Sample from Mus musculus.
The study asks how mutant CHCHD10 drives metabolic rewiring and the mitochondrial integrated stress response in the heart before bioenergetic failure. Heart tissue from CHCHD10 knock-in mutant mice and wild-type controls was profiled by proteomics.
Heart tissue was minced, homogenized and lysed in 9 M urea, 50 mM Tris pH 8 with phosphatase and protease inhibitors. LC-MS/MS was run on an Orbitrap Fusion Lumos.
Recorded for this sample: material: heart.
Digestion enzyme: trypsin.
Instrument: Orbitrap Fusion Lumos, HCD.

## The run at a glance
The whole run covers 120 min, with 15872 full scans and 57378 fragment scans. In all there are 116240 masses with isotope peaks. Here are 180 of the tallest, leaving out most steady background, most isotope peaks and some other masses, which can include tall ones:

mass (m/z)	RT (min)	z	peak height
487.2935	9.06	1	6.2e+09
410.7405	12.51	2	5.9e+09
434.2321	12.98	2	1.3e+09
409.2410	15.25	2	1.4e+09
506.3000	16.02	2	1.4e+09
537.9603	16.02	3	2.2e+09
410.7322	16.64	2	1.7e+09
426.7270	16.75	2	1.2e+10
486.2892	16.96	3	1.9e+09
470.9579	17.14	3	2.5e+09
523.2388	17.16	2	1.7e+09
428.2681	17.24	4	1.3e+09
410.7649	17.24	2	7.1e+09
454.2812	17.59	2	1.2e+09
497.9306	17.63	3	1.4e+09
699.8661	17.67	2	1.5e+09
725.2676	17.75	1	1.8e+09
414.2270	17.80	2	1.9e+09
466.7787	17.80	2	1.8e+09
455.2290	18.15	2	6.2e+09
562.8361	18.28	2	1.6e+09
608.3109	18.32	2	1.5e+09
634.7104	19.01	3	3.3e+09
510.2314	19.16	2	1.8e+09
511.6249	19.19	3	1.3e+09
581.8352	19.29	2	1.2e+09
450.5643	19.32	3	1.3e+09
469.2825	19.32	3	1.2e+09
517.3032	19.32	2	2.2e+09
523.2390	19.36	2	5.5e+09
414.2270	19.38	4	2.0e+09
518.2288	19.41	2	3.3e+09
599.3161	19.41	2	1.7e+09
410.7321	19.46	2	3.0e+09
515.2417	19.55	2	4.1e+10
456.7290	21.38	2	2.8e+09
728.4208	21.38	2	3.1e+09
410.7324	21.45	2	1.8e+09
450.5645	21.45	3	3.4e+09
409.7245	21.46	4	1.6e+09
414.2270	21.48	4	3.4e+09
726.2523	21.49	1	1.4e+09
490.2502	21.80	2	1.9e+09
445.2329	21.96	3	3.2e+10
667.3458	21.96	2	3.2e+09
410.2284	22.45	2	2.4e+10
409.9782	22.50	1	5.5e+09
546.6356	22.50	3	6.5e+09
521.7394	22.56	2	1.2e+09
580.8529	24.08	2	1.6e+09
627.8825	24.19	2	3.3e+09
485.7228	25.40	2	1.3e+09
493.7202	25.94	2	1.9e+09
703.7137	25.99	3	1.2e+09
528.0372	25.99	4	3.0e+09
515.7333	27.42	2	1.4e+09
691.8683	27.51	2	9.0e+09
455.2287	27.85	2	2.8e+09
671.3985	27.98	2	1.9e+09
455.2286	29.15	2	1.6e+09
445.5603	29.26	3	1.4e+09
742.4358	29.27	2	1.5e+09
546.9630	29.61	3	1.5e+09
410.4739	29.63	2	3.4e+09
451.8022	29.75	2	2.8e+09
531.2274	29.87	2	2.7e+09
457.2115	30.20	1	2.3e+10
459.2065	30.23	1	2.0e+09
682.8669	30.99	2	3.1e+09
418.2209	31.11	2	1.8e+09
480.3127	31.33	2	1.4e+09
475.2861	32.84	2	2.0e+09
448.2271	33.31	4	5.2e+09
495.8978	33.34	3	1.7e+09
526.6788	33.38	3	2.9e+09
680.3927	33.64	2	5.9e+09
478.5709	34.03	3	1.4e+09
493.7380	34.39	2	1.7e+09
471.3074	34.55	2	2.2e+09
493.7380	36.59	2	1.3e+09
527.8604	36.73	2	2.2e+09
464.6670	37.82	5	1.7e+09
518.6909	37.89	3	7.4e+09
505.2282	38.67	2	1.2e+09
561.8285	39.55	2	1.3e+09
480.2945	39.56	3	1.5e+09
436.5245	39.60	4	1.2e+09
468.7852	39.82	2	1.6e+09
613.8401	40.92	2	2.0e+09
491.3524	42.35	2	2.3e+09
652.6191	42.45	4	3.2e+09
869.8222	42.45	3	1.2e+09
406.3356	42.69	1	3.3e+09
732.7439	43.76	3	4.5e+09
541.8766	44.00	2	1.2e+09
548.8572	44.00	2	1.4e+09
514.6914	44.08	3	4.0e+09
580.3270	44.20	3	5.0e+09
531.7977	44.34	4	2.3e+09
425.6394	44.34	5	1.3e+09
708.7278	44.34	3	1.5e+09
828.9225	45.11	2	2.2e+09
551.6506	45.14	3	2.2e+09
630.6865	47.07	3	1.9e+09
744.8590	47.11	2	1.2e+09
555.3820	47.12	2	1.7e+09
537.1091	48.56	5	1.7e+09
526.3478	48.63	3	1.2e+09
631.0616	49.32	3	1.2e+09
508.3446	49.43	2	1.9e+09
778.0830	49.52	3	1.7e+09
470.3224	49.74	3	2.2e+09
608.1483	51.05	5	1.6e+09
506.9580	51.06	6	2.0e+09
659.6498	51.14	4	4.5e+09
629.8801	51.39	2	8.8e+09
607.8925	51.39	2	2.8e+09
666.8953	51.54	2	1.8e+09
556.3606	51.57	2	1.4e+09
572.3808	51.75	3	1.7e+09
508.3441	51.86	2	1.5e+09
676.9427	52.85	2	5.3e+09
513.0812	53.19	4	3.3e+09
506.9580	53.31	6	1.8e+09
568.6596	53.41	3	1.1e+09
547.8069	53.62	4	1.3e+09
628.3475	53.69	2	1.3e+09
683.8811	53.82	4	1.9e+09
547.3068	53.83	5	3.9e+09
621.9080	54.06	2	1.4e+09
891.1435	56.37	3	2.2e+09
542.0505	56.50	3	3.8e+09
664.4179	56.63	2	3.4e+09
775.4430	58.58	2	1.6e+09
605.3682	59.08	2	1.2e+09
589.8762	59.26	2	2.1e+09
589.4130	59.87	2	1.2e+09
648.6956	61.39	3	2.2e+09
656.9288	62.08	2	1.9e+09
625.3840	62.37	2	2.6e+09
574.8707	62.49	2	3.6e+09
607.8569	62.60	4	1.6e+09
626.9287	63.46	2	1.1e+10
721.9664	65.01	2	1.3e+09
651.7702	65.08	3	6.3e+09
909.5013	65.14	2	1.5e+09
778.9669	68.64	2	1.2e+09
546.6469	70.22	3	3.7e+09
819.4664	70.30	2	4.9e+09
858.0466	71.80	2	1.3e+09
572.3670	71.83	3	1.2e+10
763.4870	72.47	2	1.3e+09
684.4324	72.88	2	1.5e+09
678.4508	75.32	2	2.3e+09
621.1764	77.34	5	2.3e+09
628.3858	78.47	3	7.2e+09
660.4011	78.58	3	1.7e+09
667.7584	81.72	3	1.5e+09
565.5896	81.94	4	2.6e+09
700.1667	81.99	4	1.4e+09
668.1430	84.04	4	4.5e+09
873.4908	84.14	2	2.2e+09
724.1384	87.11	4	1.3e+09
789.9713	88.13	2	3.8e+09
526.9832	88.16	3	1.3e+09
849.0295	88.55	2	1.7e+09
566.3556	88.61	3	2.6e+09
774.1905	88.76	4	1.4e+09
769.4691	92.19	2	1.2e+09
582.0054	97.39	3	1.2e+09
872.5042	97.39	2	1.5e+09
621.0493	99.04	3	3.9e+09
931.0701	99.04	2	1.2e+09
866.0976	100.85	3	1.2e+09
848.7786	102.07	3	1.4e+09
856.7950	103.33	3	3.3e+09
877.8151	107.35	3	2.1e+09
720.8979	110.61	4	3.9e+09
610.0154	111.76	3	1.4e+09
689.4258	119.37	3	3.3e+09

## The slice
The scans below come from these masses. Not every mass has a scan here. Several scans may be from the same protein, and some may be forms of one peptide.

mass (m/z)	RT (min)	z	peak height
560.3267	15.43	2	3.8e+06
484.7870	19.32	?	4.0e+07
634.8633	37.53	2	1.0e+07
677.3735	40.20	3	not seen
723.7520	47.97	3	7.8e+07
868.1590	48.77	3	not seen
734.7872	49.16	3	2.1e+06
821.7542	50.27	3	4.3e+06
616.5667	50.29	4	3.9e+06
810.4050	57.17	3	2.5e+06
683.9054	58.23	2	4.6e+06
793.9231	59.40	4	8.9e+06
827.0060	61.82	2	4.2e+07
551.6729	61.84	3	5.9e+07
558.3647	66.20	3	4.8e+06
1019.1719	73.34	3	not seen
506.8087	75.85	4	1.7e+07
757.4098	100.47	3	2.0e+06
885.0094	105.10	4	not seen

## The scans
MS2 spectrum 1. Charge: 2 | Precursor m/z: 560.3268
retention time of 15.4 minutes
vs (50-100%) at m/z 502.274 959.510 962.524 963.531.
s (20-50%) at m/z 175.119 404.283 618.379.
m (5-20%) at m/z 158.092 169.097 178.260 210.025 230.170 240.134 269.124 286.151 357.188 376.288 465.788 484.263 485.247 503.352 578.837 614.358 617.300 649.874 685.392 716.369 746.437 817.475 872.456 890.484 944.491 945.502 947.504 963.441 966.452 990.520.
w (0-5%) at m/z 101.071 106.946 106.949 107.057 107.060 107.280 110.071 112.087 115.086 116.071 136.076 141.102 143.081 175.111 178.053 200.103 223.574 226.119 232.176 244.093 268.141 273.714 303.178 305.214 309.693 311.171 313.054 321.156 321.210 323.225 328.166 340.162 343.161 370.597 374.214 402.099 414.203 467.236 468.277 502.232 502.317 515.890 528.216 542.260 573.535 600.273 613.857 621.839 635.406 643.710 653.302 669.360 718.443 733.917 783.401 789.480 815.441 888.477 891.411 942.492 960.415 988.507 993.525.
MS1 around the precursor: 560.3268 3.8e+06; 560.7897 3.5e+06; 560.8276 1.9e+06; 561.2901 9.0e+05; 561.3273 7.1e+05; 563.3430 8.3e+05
Sequence: (tmtpro)-VVDQAQR 99%
Protein: Actin-related protein 3B (Actr3b, Q641P0)
Annotation:
y4 502.274
b3 618.379
y1 175.119
b1 404.283
b4 746.437
b5 817.475
y6 716.369
b2 503.352
y2-NH3 286.151
a1 376.288
y4-H2O 484.263
y1-NH3 158.092
y4-NH3 485.247
y5 617.300
y3-NH3 357.188
imm. Q 101.071
y3 374.214
tag ion 305.214
imm. R-NH3 112.087
y5-NH3 600.273
int. VDQ 343.161
a4 718.443
a5 789.480
y2 303.178

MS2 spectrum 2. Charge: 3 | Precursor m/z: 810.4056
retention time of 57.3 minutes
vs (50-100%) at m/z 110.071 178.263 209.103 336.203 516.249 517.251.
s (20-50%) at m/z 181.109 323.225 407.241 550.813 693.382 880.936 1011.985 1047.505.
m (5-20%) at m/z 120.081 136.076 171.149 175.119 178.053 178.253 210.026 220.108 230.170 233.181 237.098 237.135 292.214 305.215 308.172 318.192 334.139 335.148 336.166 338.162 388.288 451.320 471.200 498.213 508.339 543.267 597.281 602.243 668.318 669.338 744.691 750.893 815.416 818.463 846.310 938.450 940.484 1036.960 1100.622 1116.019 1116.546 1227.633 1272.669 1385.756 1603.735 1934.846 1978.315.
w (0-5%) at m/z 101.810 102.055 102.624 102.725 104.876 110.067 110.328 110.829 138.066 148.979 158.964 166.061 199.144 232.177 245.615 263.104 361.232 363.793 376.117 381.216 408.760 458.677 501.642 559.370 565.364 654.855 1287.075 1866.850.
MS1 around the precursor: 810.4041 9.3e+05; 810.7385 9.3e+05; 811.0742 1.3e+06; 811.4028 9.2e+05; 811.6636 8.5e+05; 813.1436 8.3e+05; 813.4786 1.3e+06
Sequence: VVHAFDMEDLGDK(tmtpro)AVYC(cam)R 99%
Protein: CDGSH iron-sulfur domain-containing protein 1 (Cisd1, Q91WS0)
Annotation:
imm. H 110.071
b3 336.203
int. HA 209.103
y15²⁺ 1047.505
y6²⁺ 550.813
y9²⁺ 693.382
y14²⁺ 1011.985
y12²⁺ 880.936
b4 407.241
int. HA-CO 181.109
y13²⁺ 938.450
y1 175.119
int. VH 237.135
tag ion 305.215
int. HAFD 471.200
b3-H2O 318.192
y11²⁺ 815.416
y3 498.213
int. AFD 334.139
y8 1272.669
a2 171.149
y6 1100.622
y4 597.281
int. VHA 308.172
y5 668.318
y9 1385.756
y10²⁺ 750.893
y2 335.148
imm. Y 136.076
b6 669.338
imm. F 120.081
int. FD 263.104
int. DME 376.117
b2 199.144
imm. E 102.055

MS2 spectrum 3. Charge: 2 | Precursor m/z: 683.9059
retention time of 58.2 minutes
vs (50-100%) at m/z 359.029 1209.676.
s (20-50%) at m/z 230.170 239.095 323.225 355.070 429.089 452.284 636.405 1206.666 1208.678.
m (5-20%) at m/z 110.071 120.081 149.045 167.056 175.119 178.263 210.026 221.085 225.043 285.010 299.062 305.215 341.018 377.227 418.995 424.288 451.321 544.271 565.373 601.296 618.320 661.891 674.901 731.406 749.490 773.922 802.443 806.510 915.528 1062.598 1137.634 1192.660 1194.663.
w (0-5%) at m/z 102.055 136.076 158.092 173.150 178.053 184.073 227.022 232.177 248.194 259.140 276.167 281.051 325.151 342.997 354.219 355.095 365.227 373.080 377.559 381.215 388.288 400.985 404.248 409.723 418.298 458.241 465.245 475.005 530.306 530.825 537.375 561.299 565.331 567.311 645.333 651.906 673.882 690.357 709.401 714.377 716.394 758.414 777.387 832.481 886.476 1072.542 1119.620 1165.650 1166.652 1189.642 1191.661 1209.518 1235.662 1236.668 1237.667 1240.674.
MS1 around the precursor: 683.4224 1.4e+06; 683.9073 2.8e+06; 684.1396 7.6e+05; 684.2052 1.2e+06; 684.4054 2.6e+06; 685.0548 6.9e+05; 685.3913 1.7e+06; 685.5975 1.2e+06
Sequence: (tmtpro)-FIAIGPSTTR 99%
Protein: Uroporphyrinogen-III synthase (Uros, P51163)
Annotation:
b3 636.405
b1 452.284
y9 915.528
b4 749.490
y8 802.443
y1 175.119
tag ion 305.215
y6 618.320
b5 806.510
b2 565.373
y6-NH3 601.296
a1 424.288
imm. F 120.081
y7 731.406
p-H2O²⁺ 674.901
y5-NH3 544.271
y7-NH3 714.377
y5 561.299
y1-NH3 158.092
y2 276.167
y2-NH3 259.140
a2 537.375

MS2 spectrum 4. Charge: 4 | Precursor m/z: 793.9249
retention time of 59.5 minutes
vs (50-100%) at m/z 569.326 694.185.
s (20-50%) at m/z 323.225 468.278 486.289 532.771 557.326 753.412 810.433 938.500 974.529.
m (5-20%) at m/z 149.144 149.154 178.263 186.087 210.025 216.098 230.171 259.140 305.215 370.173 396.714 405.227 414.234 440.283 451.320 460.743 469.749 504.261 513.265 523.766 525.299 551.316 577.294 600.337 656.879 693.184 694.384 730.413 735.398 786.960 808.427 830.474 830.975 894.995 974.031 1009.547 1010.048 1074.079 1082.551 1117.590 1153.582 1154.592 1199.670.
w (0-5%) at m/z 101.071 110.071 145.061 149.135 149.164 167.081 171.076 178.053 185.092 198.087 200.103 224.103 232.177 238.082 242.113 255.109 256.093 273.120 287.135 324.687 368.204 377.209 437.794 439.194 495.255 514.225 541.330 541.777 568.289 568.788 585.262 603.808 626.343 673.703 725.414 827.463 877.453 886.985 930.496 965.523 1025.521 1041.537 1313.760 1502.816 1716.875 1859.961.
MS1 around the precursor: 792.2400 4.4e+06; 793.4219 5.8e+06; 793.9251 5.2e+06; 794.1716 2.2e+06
Sequence: unknown

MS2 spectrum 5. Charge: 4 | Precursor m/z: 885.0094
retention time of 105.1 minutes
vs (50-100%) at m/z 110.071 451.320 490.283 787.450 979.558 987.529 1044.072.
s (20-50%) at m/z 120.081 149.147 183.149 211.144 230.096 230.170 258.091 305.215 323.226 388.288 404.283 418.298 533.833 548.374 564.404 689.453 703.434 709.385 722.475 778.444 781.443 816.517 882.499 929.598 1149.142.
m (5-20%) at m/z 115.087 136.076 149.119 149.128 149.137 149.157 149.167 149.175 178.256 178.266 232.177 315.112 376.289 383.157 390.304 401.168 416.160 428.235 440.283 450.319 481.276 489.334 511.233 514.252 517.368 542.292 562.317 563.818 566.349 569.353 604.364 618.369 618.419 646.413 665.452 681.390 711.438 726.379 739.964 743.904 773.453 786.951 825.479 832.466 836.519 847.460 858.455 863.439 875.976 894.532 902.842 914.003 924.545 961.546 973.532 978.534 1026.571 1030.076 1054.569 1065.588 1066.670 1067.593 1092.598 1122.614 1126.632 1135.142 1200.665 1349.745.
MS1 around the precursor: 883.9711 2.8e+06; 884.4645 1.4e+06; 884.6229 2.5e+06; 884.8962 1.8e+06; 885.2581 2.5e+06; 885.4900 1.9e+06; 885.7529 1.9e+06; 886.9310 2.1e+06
Sequence: (tmtpro)-LAEYIC(cam)SK(tmtpro)PSSELPLLFPC(cam)GTIK(tmtpro) with an M+1 precursor 90%
Protein: Uroporphyrinogen-III synthase (Uros, P51163)
Annotation:
y1 451.320
b8²⁺ 787.450
y6 979.558
b13²⁺ 1044.072
b12²⁺ 987.529
y6²⁺ 490.283
y4 722.475
tag ion 305.215
imm. F 120.081
y2 564.404
b4 781.443
b1 418.298
b8-H2O²⁺ 778.444
b15²⁺ 1149.142
int. LP 211.144
int. LP-CO 183.149
int. PC(cam) 258.091
y5 882.499
int. PC(cam)-CO 230.096
b5 894.532
y3 665.452
imm. Y 136.076
y6-H2O 961.546
y7 1126.632
int. PC(cam)GT 416.160
int. PSSE 401.168
y7²⁺ 563.818
y6-H2O²⁺ 481.276
y20³⁺ 973.532
a1 390.304
b11-H2O²⁺ 914.003
int. PSSEL 514.252
b2 489.334
b14²⁺ 1092.598
y11-NH3²⁺ 773.453
int. PC(cam)G 315.112

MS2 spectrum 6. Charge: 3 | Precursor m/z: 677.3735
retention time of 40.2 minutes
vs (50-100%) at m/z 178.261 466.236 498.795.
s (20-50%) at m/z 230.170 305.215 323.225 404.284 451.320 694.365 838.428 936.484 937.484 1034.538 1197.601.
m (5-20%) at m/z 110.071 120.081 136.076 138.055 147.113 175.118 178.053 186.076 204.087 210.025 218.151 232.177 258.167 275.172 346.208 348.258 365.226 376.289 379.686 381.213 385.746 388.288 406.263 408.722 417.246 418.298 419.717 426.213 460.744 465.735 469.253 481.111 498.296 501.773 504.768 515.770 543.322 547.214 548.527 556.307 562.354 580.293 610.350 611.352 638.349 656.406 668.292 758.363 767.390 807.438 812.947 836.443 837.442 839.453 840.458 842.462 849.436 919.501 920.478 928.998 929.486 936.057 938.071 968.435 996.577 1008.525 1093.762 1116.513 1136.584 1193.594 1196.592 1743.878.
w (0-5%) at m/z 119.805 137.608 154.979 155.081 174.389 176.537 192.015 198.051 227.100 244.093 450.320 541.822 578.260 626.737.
Sequence: (tmtpro)-VGTIEDDPEYRK(tmtpro) 60%; or something else 40%
Protein: UPF3 regulator of nonsense transcripts homolog B (yeast) (Upf3b, Q3ULL6), if the peptide is right
Annotation:
y5²⁺ 498.795
tag ion 305.215
y1 451.320
b7 1034.538
b1 404.284
y3²⁺ 385.746
y5 996.577
b6 919.501
a1 376.289
y6²⁺ 556.307
b3 562.354
imm. Y 136.076

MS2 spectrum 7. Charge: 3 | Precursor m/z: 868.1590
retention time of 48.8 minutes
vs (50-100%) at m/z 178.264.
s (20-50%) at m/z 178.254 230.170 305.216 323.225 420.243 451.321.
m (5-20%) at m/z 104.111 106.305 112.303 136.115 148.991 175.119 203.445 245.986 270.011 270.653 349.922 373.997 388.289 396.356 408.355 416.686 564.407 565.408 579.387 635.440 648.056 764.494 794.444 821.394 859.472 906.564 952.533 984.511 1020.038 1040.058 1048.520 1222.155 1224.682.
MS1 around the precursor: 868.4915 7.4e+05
Sequence: (tmtpro)-DATNDQVTK(tmtpro)DAAEAIK(tmtpro) 99%
Protein: Isocitrate dehydrogenase [NADP] cytoplasmic (Idh1, O88844)
Annotation:
y1 451.321
b1 420.243
tag ion 305.216
b13²⁺ 984.511
y6 906.564
b5 821.394
y3 635.440
b14²⁺ 1020.038
y2 564.407
y4 764.494
b7 1048.520

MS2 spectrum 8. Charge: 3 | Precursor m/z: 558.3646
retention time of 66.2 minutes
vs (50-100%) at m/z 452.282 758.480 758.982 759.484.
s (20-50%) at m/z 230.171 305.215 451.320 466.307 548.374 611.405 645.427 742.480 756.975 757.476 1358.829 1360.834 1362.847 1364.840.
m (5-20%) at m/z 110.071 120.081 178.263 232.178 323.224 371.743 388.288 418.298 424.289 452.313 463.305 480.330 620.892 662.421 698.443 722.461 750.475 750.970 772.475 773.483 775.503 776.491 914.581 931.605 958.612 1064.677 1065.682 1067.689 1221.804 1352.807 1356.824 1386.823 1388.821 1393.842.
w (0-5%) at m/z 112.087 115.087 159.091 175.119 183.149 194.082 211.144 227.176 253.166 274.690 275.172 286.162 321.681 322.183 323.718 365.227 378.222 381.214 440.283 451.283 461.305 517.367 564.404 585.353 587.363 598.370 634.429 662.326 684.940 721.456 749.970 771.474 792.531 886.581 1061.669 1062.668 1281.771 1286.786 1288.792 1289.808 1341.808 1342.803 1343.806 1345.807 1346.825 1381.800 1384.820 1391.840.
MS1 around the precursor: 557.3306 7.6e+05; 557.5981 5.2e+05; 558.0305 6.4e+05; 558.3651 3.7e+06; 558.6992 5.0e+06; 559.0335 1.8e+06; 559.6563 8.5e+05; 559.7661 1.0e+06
Sequence: (tmtpro)-FPLLRPPPK(tmtpro) 99%
Protein: Isoleucine--tRNA ligase, mitochondrial (Iars2, Q8BIJ6)
Annotation:
b1 452.282
y4 742.480
b5²⁺ 466.307
y8²⁺ 611.405
y3 645.427
y2 548.374
y1 451.320
tag ion 305.215
b3 662.421
a1 424.289
y4²⁺ 371.743
y8 1221.804
b5-NH3 914.581
b5 931.605
imm. F 120.081
b4 775.503
int. PLLR 480.330
y2²⁺ 274.690
imm. R-NH3 112.087
a3 634.429

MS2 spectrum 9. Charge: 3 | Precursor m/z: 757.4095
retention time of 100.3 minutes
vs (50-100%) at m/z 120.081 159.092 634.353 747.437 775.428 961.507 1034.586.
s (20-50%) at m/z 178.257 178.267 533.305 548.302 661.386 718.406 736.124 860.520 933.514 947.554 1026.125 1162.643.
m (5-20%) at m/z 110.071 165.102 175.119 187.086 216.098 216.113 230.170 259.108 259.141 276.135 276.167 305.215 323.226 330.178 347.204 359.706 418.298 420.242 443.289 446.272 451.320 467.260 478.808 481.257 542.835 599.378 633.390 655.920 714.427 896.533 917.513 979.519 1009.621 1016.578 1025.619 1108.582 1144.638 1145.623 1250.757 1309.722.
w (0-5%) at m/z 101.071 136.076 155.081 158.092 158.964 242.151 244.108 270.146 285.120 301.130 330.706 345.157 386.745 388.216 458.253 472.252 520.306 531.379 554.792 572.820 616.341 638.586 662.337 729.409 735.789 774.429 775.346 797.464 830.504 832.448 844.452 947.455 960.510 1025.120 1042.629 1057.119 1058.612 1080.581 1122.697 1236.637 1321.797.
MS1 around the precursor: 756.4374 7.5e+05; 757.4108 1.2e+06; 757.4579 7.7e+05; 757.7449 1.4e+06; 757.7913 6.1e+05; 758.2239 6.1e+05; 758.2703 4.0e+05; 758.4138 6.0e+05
Sequence: (tmtpro)-DQLGGWFQSSLLTSVATR 99%
Protein: Isoleucine--tRNA ligase, mitochondrial (Iars2, Q8BIJ6)
Annotation:
b5 775.428
imm. W 159.092
b6 961.507
y10 1034.586
imm. F 120.081
y7 747.437
y6 634.353
a6 933.514
y9 947.554
y11 1162.643
b2 548.302
y8 860.520
b4 718.406
b3 661.386
y5 533.305
b7 1108.582
b1 420.242
y1 175.119
y12 1309.722
int. FQ 276.135
y11-NH3 1145.623
y3 347.204
y3-H2O²⁺ 165.102
y4 446.272
tag ion 305.215
y2 276.167
y10-H2O 1016.578
a3 633.390
y11-H2O 1144.638
int. GW-CO 216.113
y3-NH3 330.178
y2-NH3 259.141
int. QS 216.098
a7 1080.581
int. GW 244.108
int. QL 242.151
imm. Q 101.071
a2 520.306
b8 1236.637
y1-NH3 158.092
y11-H2O²⁺ 572.820
y6-H2O 616.341
int. GGW 301.130

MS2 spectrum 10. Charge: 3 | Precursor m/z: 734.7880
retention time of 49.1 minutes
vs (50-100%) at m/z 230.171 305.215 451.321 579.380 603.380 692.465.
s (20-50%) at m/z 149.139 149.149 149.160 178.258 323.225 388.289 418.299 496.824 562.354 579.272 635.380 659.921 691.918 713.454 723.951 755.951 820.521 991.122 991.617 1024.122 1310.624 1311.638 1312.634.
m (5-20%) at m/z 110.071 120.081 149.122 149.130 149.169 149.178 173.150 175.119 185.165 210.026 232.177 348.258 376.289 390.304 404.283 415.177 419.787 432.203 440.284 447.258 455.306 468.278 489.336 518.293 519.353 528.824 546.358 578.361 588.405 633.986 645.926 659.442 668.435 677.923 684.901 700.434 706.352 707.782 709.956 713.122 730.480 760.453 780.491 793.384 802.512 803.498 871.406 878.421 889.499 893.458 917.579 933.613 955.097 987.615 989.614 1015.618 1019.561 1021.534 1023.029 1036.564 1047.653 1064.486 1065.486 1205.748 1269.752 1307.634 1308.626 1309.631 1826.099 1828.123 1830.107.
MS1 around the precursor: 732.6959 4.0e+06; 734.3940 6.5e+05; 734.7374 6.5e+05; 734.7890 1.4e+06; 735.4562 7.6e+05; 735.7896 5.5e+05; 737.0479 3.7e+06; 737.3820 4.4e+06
Sequence: (tmtpro)-TK(tmtpro)AM(ox)VNLQIQK(tmtpro) 99%
Protein: CDGSH iron-sulfur domain-containing protein 1 (Cisd1, Q91WS0)
Annotation:
y1 451.321
y2 579.380
tag ion 305.215
y3 692.465
p-CH4SO³⁺ 713.454
b6²⁺ 635.380
b8²⁺ 755.951
y4 820.521
b7²⁺ 691.918
y2-NH3 562.354
b4²⁺ 528.824
y5 933.613
y4-NH3 803.498
y6 1047.653
b3²⁺ 455.306
b2²⁺ 419.787
b6-CH4SO 1205.748
y4-H2O 802.512
b5²⁺ 578.361
b6 1269.752

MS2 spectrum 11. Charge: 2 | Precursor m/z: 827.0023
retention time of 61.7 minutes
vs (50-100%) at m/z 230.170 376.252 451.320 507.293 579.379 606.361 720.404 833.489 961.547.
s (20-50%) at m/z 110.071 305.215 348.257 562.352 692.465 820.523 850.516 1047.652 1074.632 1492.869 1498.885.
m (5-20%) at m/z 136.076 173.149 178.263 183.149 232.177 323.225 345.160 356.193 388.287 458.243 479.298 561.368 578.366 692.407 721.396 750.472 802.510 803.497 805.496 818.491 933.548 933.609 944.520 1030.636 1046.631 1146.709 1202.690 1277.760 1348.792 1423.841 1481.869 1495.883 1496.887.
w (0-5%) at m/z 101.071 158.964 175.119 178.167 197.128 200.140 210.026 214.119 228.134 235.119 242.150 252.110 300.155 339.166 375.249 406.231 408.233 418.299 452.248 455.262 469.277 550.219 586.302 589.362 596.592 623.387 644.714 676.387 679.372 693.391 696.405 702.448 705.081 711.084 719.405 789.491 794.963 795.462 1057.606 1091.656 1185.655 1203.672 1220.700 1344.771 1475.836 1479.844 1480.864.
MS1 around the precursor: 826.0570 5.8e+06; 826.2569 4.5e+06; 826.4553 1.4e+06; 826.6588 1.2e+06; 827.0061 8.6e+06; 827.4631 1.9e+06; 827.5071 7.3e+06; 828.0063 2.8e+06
Against scan 10, the neutral mass is about 549.35 Da lighter. Recurring here: scan 10's y1, y2, y3, y4, y5 and y6. Shifted by that mass: scan 10's b6 to 720.404 (b4 here).
Sequence: (tmtpro)-AMVNLQIQK(tmtpro) 99%
Protein: CDGSH iron-sulfur domain-containing protein 1 (Cisd1, Q91WS0)
Annotation:
b4 720.404
b1 376.252
b6 961.547
b2 507.293
y1 451.320
b3 606.361
b5 833.489
y2 579.379
y3 692.465
tag ion 305.215
b7 1074.632
y4 820.523
y6 1047.652
y2-NH3 562.352
a1 348.257
b8 1202.690
a3 578.366
a5 805.496
y4-NH3 803.497
p-NH3²⁺ 818.491
y5 933.609
a2 479.298
y2-H2O 561.368
y7 1146.709
a6 933.548
int. NLQ 356.193
y8 1277.760
int. MVN 345.160
a4 692.407
y4-H2O 802.510
b6-NH3 944.520
a7 1046.631
int. MVNL 458.243
int. NLQI 469.277
int. LQ 242.150
b7-NH3 1057.606
int. VN 214.119
int. NL 228.134
imm. Q 101.071
int. NL-CO 200.140
int. VNLQ 455.262
b8-NH3 1185.655

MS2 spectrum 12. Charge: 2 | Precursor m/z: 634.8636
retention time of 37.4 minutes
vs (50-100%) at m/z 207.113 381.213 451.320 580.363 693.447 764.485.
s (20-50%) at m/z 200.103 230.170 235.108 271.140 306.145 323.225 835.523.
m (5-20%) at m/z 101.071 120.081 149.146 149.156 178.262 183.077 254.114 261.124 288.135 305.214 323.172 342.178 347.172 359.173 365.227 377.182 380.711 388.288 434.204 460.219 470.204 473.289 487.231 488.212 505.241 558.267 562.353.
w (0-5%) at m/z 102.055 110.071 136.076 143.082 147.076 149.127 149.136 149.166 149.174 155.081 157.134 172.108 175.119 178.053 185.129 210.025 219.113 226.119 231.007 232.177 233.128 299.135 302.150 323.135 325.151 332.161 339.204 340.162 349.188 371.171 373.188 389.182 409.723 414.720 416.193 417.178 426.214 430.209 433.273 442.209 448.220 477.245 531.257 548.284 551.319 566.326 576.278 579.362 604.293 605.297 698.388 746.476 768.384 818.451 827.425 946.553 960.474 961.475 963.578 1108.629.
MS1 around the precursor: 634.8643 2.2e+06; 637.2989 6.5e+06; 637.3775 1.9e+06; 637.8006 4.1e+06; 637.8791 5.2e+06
Sequence: SFAQAAIEK(tmtpro) 99%
Protein: Isoleucine--tRNA ligase, mitochondrial (Iars2, Q8BIJ6)
Annotation:
y2 580.363
y1 451.320
y4 764.485
y3 693.447
a2 207.113
b2 235.108
y5 835.523
int. AQ 200.103
b3 306.145
int. AQA 271.140
imm. F 120.081
y2-H2O 562.353
b3-H2O 288.135
tag ion 305.214
b5 505.241
b5-H2O 487.231
imm. Q 101.071
int. FAQ 347.172
b6-H2O 558.267
y6-H2O²⁺ 473.289
b5-NH3 488.212
int. AQAA 342.178
b4 434.204
int. FA 219.113
b4-H2O 416.193
b6 576.278
int. AQ-CO 172.108
b4-NH3 417.178
imm. E 102.055
int. AI-CO 157.134
y6-NH3 946.553
y6 963.578
a5 477.245
int. AI 185.129
int. AA 143.082
y4-H2O 746.476
a6 548.284

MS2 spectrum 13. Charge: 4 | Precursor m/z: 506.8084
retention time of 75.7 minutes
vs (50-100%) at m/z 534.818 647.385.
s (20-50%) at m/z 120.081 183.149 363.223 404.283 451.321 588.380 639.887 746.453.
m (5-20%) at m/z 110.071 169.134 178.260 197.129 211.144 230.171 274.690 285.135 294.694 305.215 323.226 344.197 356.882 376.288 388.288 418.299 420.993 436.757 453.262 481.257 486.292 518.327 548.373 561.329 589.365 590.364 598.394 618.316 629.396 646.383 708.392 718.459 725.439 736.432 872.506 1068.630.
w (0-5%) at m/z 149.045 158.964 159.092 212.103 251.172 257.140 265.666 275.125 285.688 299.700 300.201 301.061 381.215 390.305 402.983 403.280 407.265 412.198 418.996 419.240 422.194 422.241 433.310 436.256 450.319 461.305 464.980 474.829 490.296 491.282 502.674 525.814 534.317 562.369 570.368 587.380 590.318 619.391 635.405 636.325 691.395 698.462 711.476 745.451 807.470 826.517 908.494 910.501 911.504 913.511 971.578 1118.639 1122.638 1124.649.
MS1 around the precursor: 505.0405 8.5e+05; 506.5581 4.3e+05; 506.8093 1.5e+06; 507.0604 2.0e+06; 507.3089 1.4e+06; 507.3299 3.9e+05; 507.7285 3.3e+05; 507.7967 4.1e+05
Sequence: (tmtpro)-VWGVPIPVFHHK(tmtpro) 99%
Protein: Isoleucine--tRNA ligase, mitochondrial (Iars2, Q8BIJ6)
Annotation:
b3 647.385
y6²⁺ 534.818
y2 588.380
y1 451.321
int. PI-CO 183.149
b1 404.283
b4 746.453
imm. F 120.081
y3²⁺ 363.223
y8²⁺ 639.887
b2 590.364
y4²⁺ 436.757
tag ion 305.215
y3 725.439
a4 718.459
imm. H 110.071
int. PI 211.144
y2²⁺ 294.694
a1 376.288
int. PVFH 481.257
int. VP 197.129
int. VP-CO 169.134
int. FH 285.135
int. PVFHH 618.316
y4 872.506
y5²⁺ 486.292
y6³⁺ 356.882
int. PVF 344.197
y6 1068.630
int. FH-CO 257.140
int. PIPVFH 691.395
y2-H2O 570.368
int. HH 275.125
imm. W 159.092
a3 619.391
y1-H2O 433.310
y5 971.578
int. VPIP 407.265
int. FHH 422.194
a2 562.369

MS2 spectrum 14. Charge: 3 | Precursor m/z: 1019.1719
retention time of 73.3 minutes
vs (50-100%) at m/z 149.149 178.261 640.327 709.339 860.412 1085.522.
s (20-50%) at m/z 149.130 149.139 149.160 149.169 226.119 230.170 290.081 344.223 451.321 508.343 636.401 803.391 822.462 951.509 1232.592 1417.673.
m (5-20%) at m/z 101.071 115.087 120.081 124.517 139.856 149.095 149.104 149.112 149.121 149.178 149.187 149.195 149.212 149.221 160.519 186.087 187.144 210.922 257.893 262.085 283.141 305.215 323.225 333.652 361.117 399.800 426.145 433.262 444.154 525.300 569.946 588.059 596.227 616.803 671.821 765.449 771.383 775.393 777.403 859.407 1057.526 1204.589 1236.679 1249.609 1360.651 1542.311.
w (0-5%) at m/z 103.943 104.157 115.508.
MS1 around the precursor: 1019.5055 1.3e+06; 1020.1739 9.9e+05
Sequence: (tmtpro)-GYDYGPQFQGIC(cam)EATLEGEQGK(tmtpro) 99%
Protein: Fatty acid synthase (Fasn, P19096)
Annotation:
b5 860.412
b3 640.327
b7 1085.522
y5 822.462
b4 803.391
y2 508.343
y6 951.509
y1 451.321
int. PQ 226.119
int. C(cam)E 290.081
y3 636.401
b8 1232.592
b10 1417.673
int. C(cam)EA 361.117
b9 1360.651
imm. F 120.081
int. GPQ 283.141
a4 775.393
y9 1236.679
tag ion 305.215
a7 1057.526
int. C(cam)E-CO 262.085
b2 525.300
y4 765.449
int. QG 186.087
imm. Q 101.071

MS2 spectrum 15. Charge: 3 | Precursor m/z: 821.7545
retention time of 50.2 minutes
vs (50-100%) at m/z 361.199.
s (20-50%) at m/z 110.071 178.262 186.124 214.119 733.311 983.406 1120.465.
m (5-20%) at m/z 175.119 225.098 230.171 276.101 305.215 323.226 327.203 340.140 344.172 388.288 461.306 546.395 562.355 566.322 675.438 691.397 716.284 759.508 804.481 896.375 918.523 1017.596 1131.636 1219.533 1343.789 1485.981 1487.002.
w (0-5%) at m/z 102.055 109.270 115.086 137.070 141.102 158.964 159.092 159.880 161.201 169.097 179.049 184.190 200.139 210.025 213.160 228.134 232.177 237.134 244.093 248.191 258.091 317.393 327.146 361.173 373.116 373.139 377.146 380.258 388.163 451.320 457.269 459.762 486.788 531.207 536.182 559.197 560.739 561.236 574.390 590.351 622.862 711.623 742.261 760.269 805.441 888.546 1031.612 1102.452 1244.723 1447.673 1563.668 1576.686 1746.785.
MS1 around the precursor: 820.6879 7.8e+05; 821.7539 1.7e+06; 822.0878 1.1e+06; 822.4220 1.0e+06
Sequence: NVLK(tmtpro)EENIVHSYPC(cam)DWR 99%
Protein: Isoleucine--tRNA ligase, mitochondrial (Iars2, Q8BIJ6)
Annotation:
y2 361.199
a2 186.124
y7 983.406
y8 1120.465
y5 733.311
imm. H 110.071
b2 214.119
y9 1219.533
y6 896.375
tag ion 305.215
y1 175.119
b7 1131.636
y5-NH3 716.284
b4 759.508
int. LK(tmtpro) 546.395
y2-NH3 344.172
b3 327.203
b9 1343.789
int. K(tmtpro)E 562.355
int. HS 225.098
int. LK(tmtpro)E 675.438
int. LK(tmtpro)EE 804.481
int. K(tmtpro)EE 691.397
b6 1017.596
b7²⁺ 566.322
int. VH 237.134
b8 1244.723
int. PC(cam)D 373.116
int. PC(cam)DW 559.197
int. YPC(cam)D 536.182
int. EN 244.093
int. K(tmtpro)EEN 805.441
int. EEN 373.139
int. NI-CO 200.139
b8²⁺ 622.862
y8-H2O 1102.452
int. HSY 388.163
b5 888.546
b4²⁺ 380.258
int. NI 228.134
int. PC(cam) 258.091
y8²⁺ 560.739
imm. W 159.092
int. VL 213.160
imm. E 102.055

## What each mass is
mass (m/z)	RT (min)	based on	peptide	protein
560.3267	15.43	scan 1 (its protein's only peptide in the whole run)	(tmtpro)-VVDQAQR	Actr3b (rests on one peptide)
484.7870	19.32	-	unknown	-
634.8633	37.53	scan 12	SFAQAAIEK(tmtpro)	Iars2
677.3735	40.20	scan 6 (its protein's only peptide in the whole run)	(tmtpro)-VGTIEDDPEYRK(tmtpro) (uncertain)	Upf3b, if the peptide is right (rests on one peptide)
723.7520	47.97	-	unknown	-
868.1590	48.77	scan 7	(tmtpro)-DATNDQVTK(tmtpro)DAAEAIK(tmtpro)	Idh1
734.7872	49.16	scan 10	(tmtpro)-TK(tmtpro)AM(ox)VNLQIQK(tmtpro)	Cisd1
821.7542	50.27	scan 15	NVLK(tmtpro)EENIVHSYPC(cam)DWR	Iars2
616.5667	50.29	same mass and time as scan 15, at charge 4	NVLK(tmtpro)EENIVHSYPC(cam)DWR	Iars2
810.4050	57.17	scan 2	VVHAFDMEDLGDK(tmtpro)AVYC(cam)R	Cisd1
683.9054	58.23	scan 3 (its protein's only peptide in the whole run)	(tmtpro)-FIAIGPSTTR	Uros (rests on one peptide)
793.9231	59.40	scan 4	unknown	-
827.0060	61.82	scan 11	(tmtpro)-AMVNLQIQK(tmtpro)	Cisd1
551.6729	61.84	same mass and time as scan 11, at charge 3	(tmtpro)-AMVNLQIQK(tmtpro)	Cisd1
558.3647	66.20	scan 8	(tmtpro)-FPLLRPPPK(tmtpro)	Iars2
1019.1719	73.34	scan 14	(tmtpro)-GYDYGPQFQGIC(cam)EATLEGEQGK(tmtpro)	Fasn
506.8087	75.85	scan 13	(tmtpro)-VWGVPIPVFHHK(tmtpro)	Iars2
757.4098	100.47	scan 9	(tmtpro)-DQLGGWFQSSLLTSVATR	Iars2
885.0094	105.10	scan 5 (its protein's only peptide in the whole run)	(tmtpro)-LAEYIC(cam)SK(tmtpro)PSSELPLLFPC(cam)GTIK(tmtpro) with an M+1 precursor	Uros (rests on one peptide)

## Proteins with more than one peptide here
- Scans 2, 10 and 11: 3 peptides of CDGSH iron-sulfur domain-containing protein 1 (Cisd1, Q91WS0). These scans cover residues 41-51 and 56-73 of its 108 residues.
- Scans 3 and 5: 2 peptides of Uroporphyrinogen-III synthase (Uros, P51163). These scans cover residues 125-147 and 221-230 of its 265 residues.
- Scans 8, 9, 12, 13 and 15: 5 peptides of Isoleucine--tRNA ligase, mitochondrial (Iars2, Q8BIJ6). These scans cover residues 186-194, 273-281, 452-468, 527-538 and 626-643 of its 1012 residues.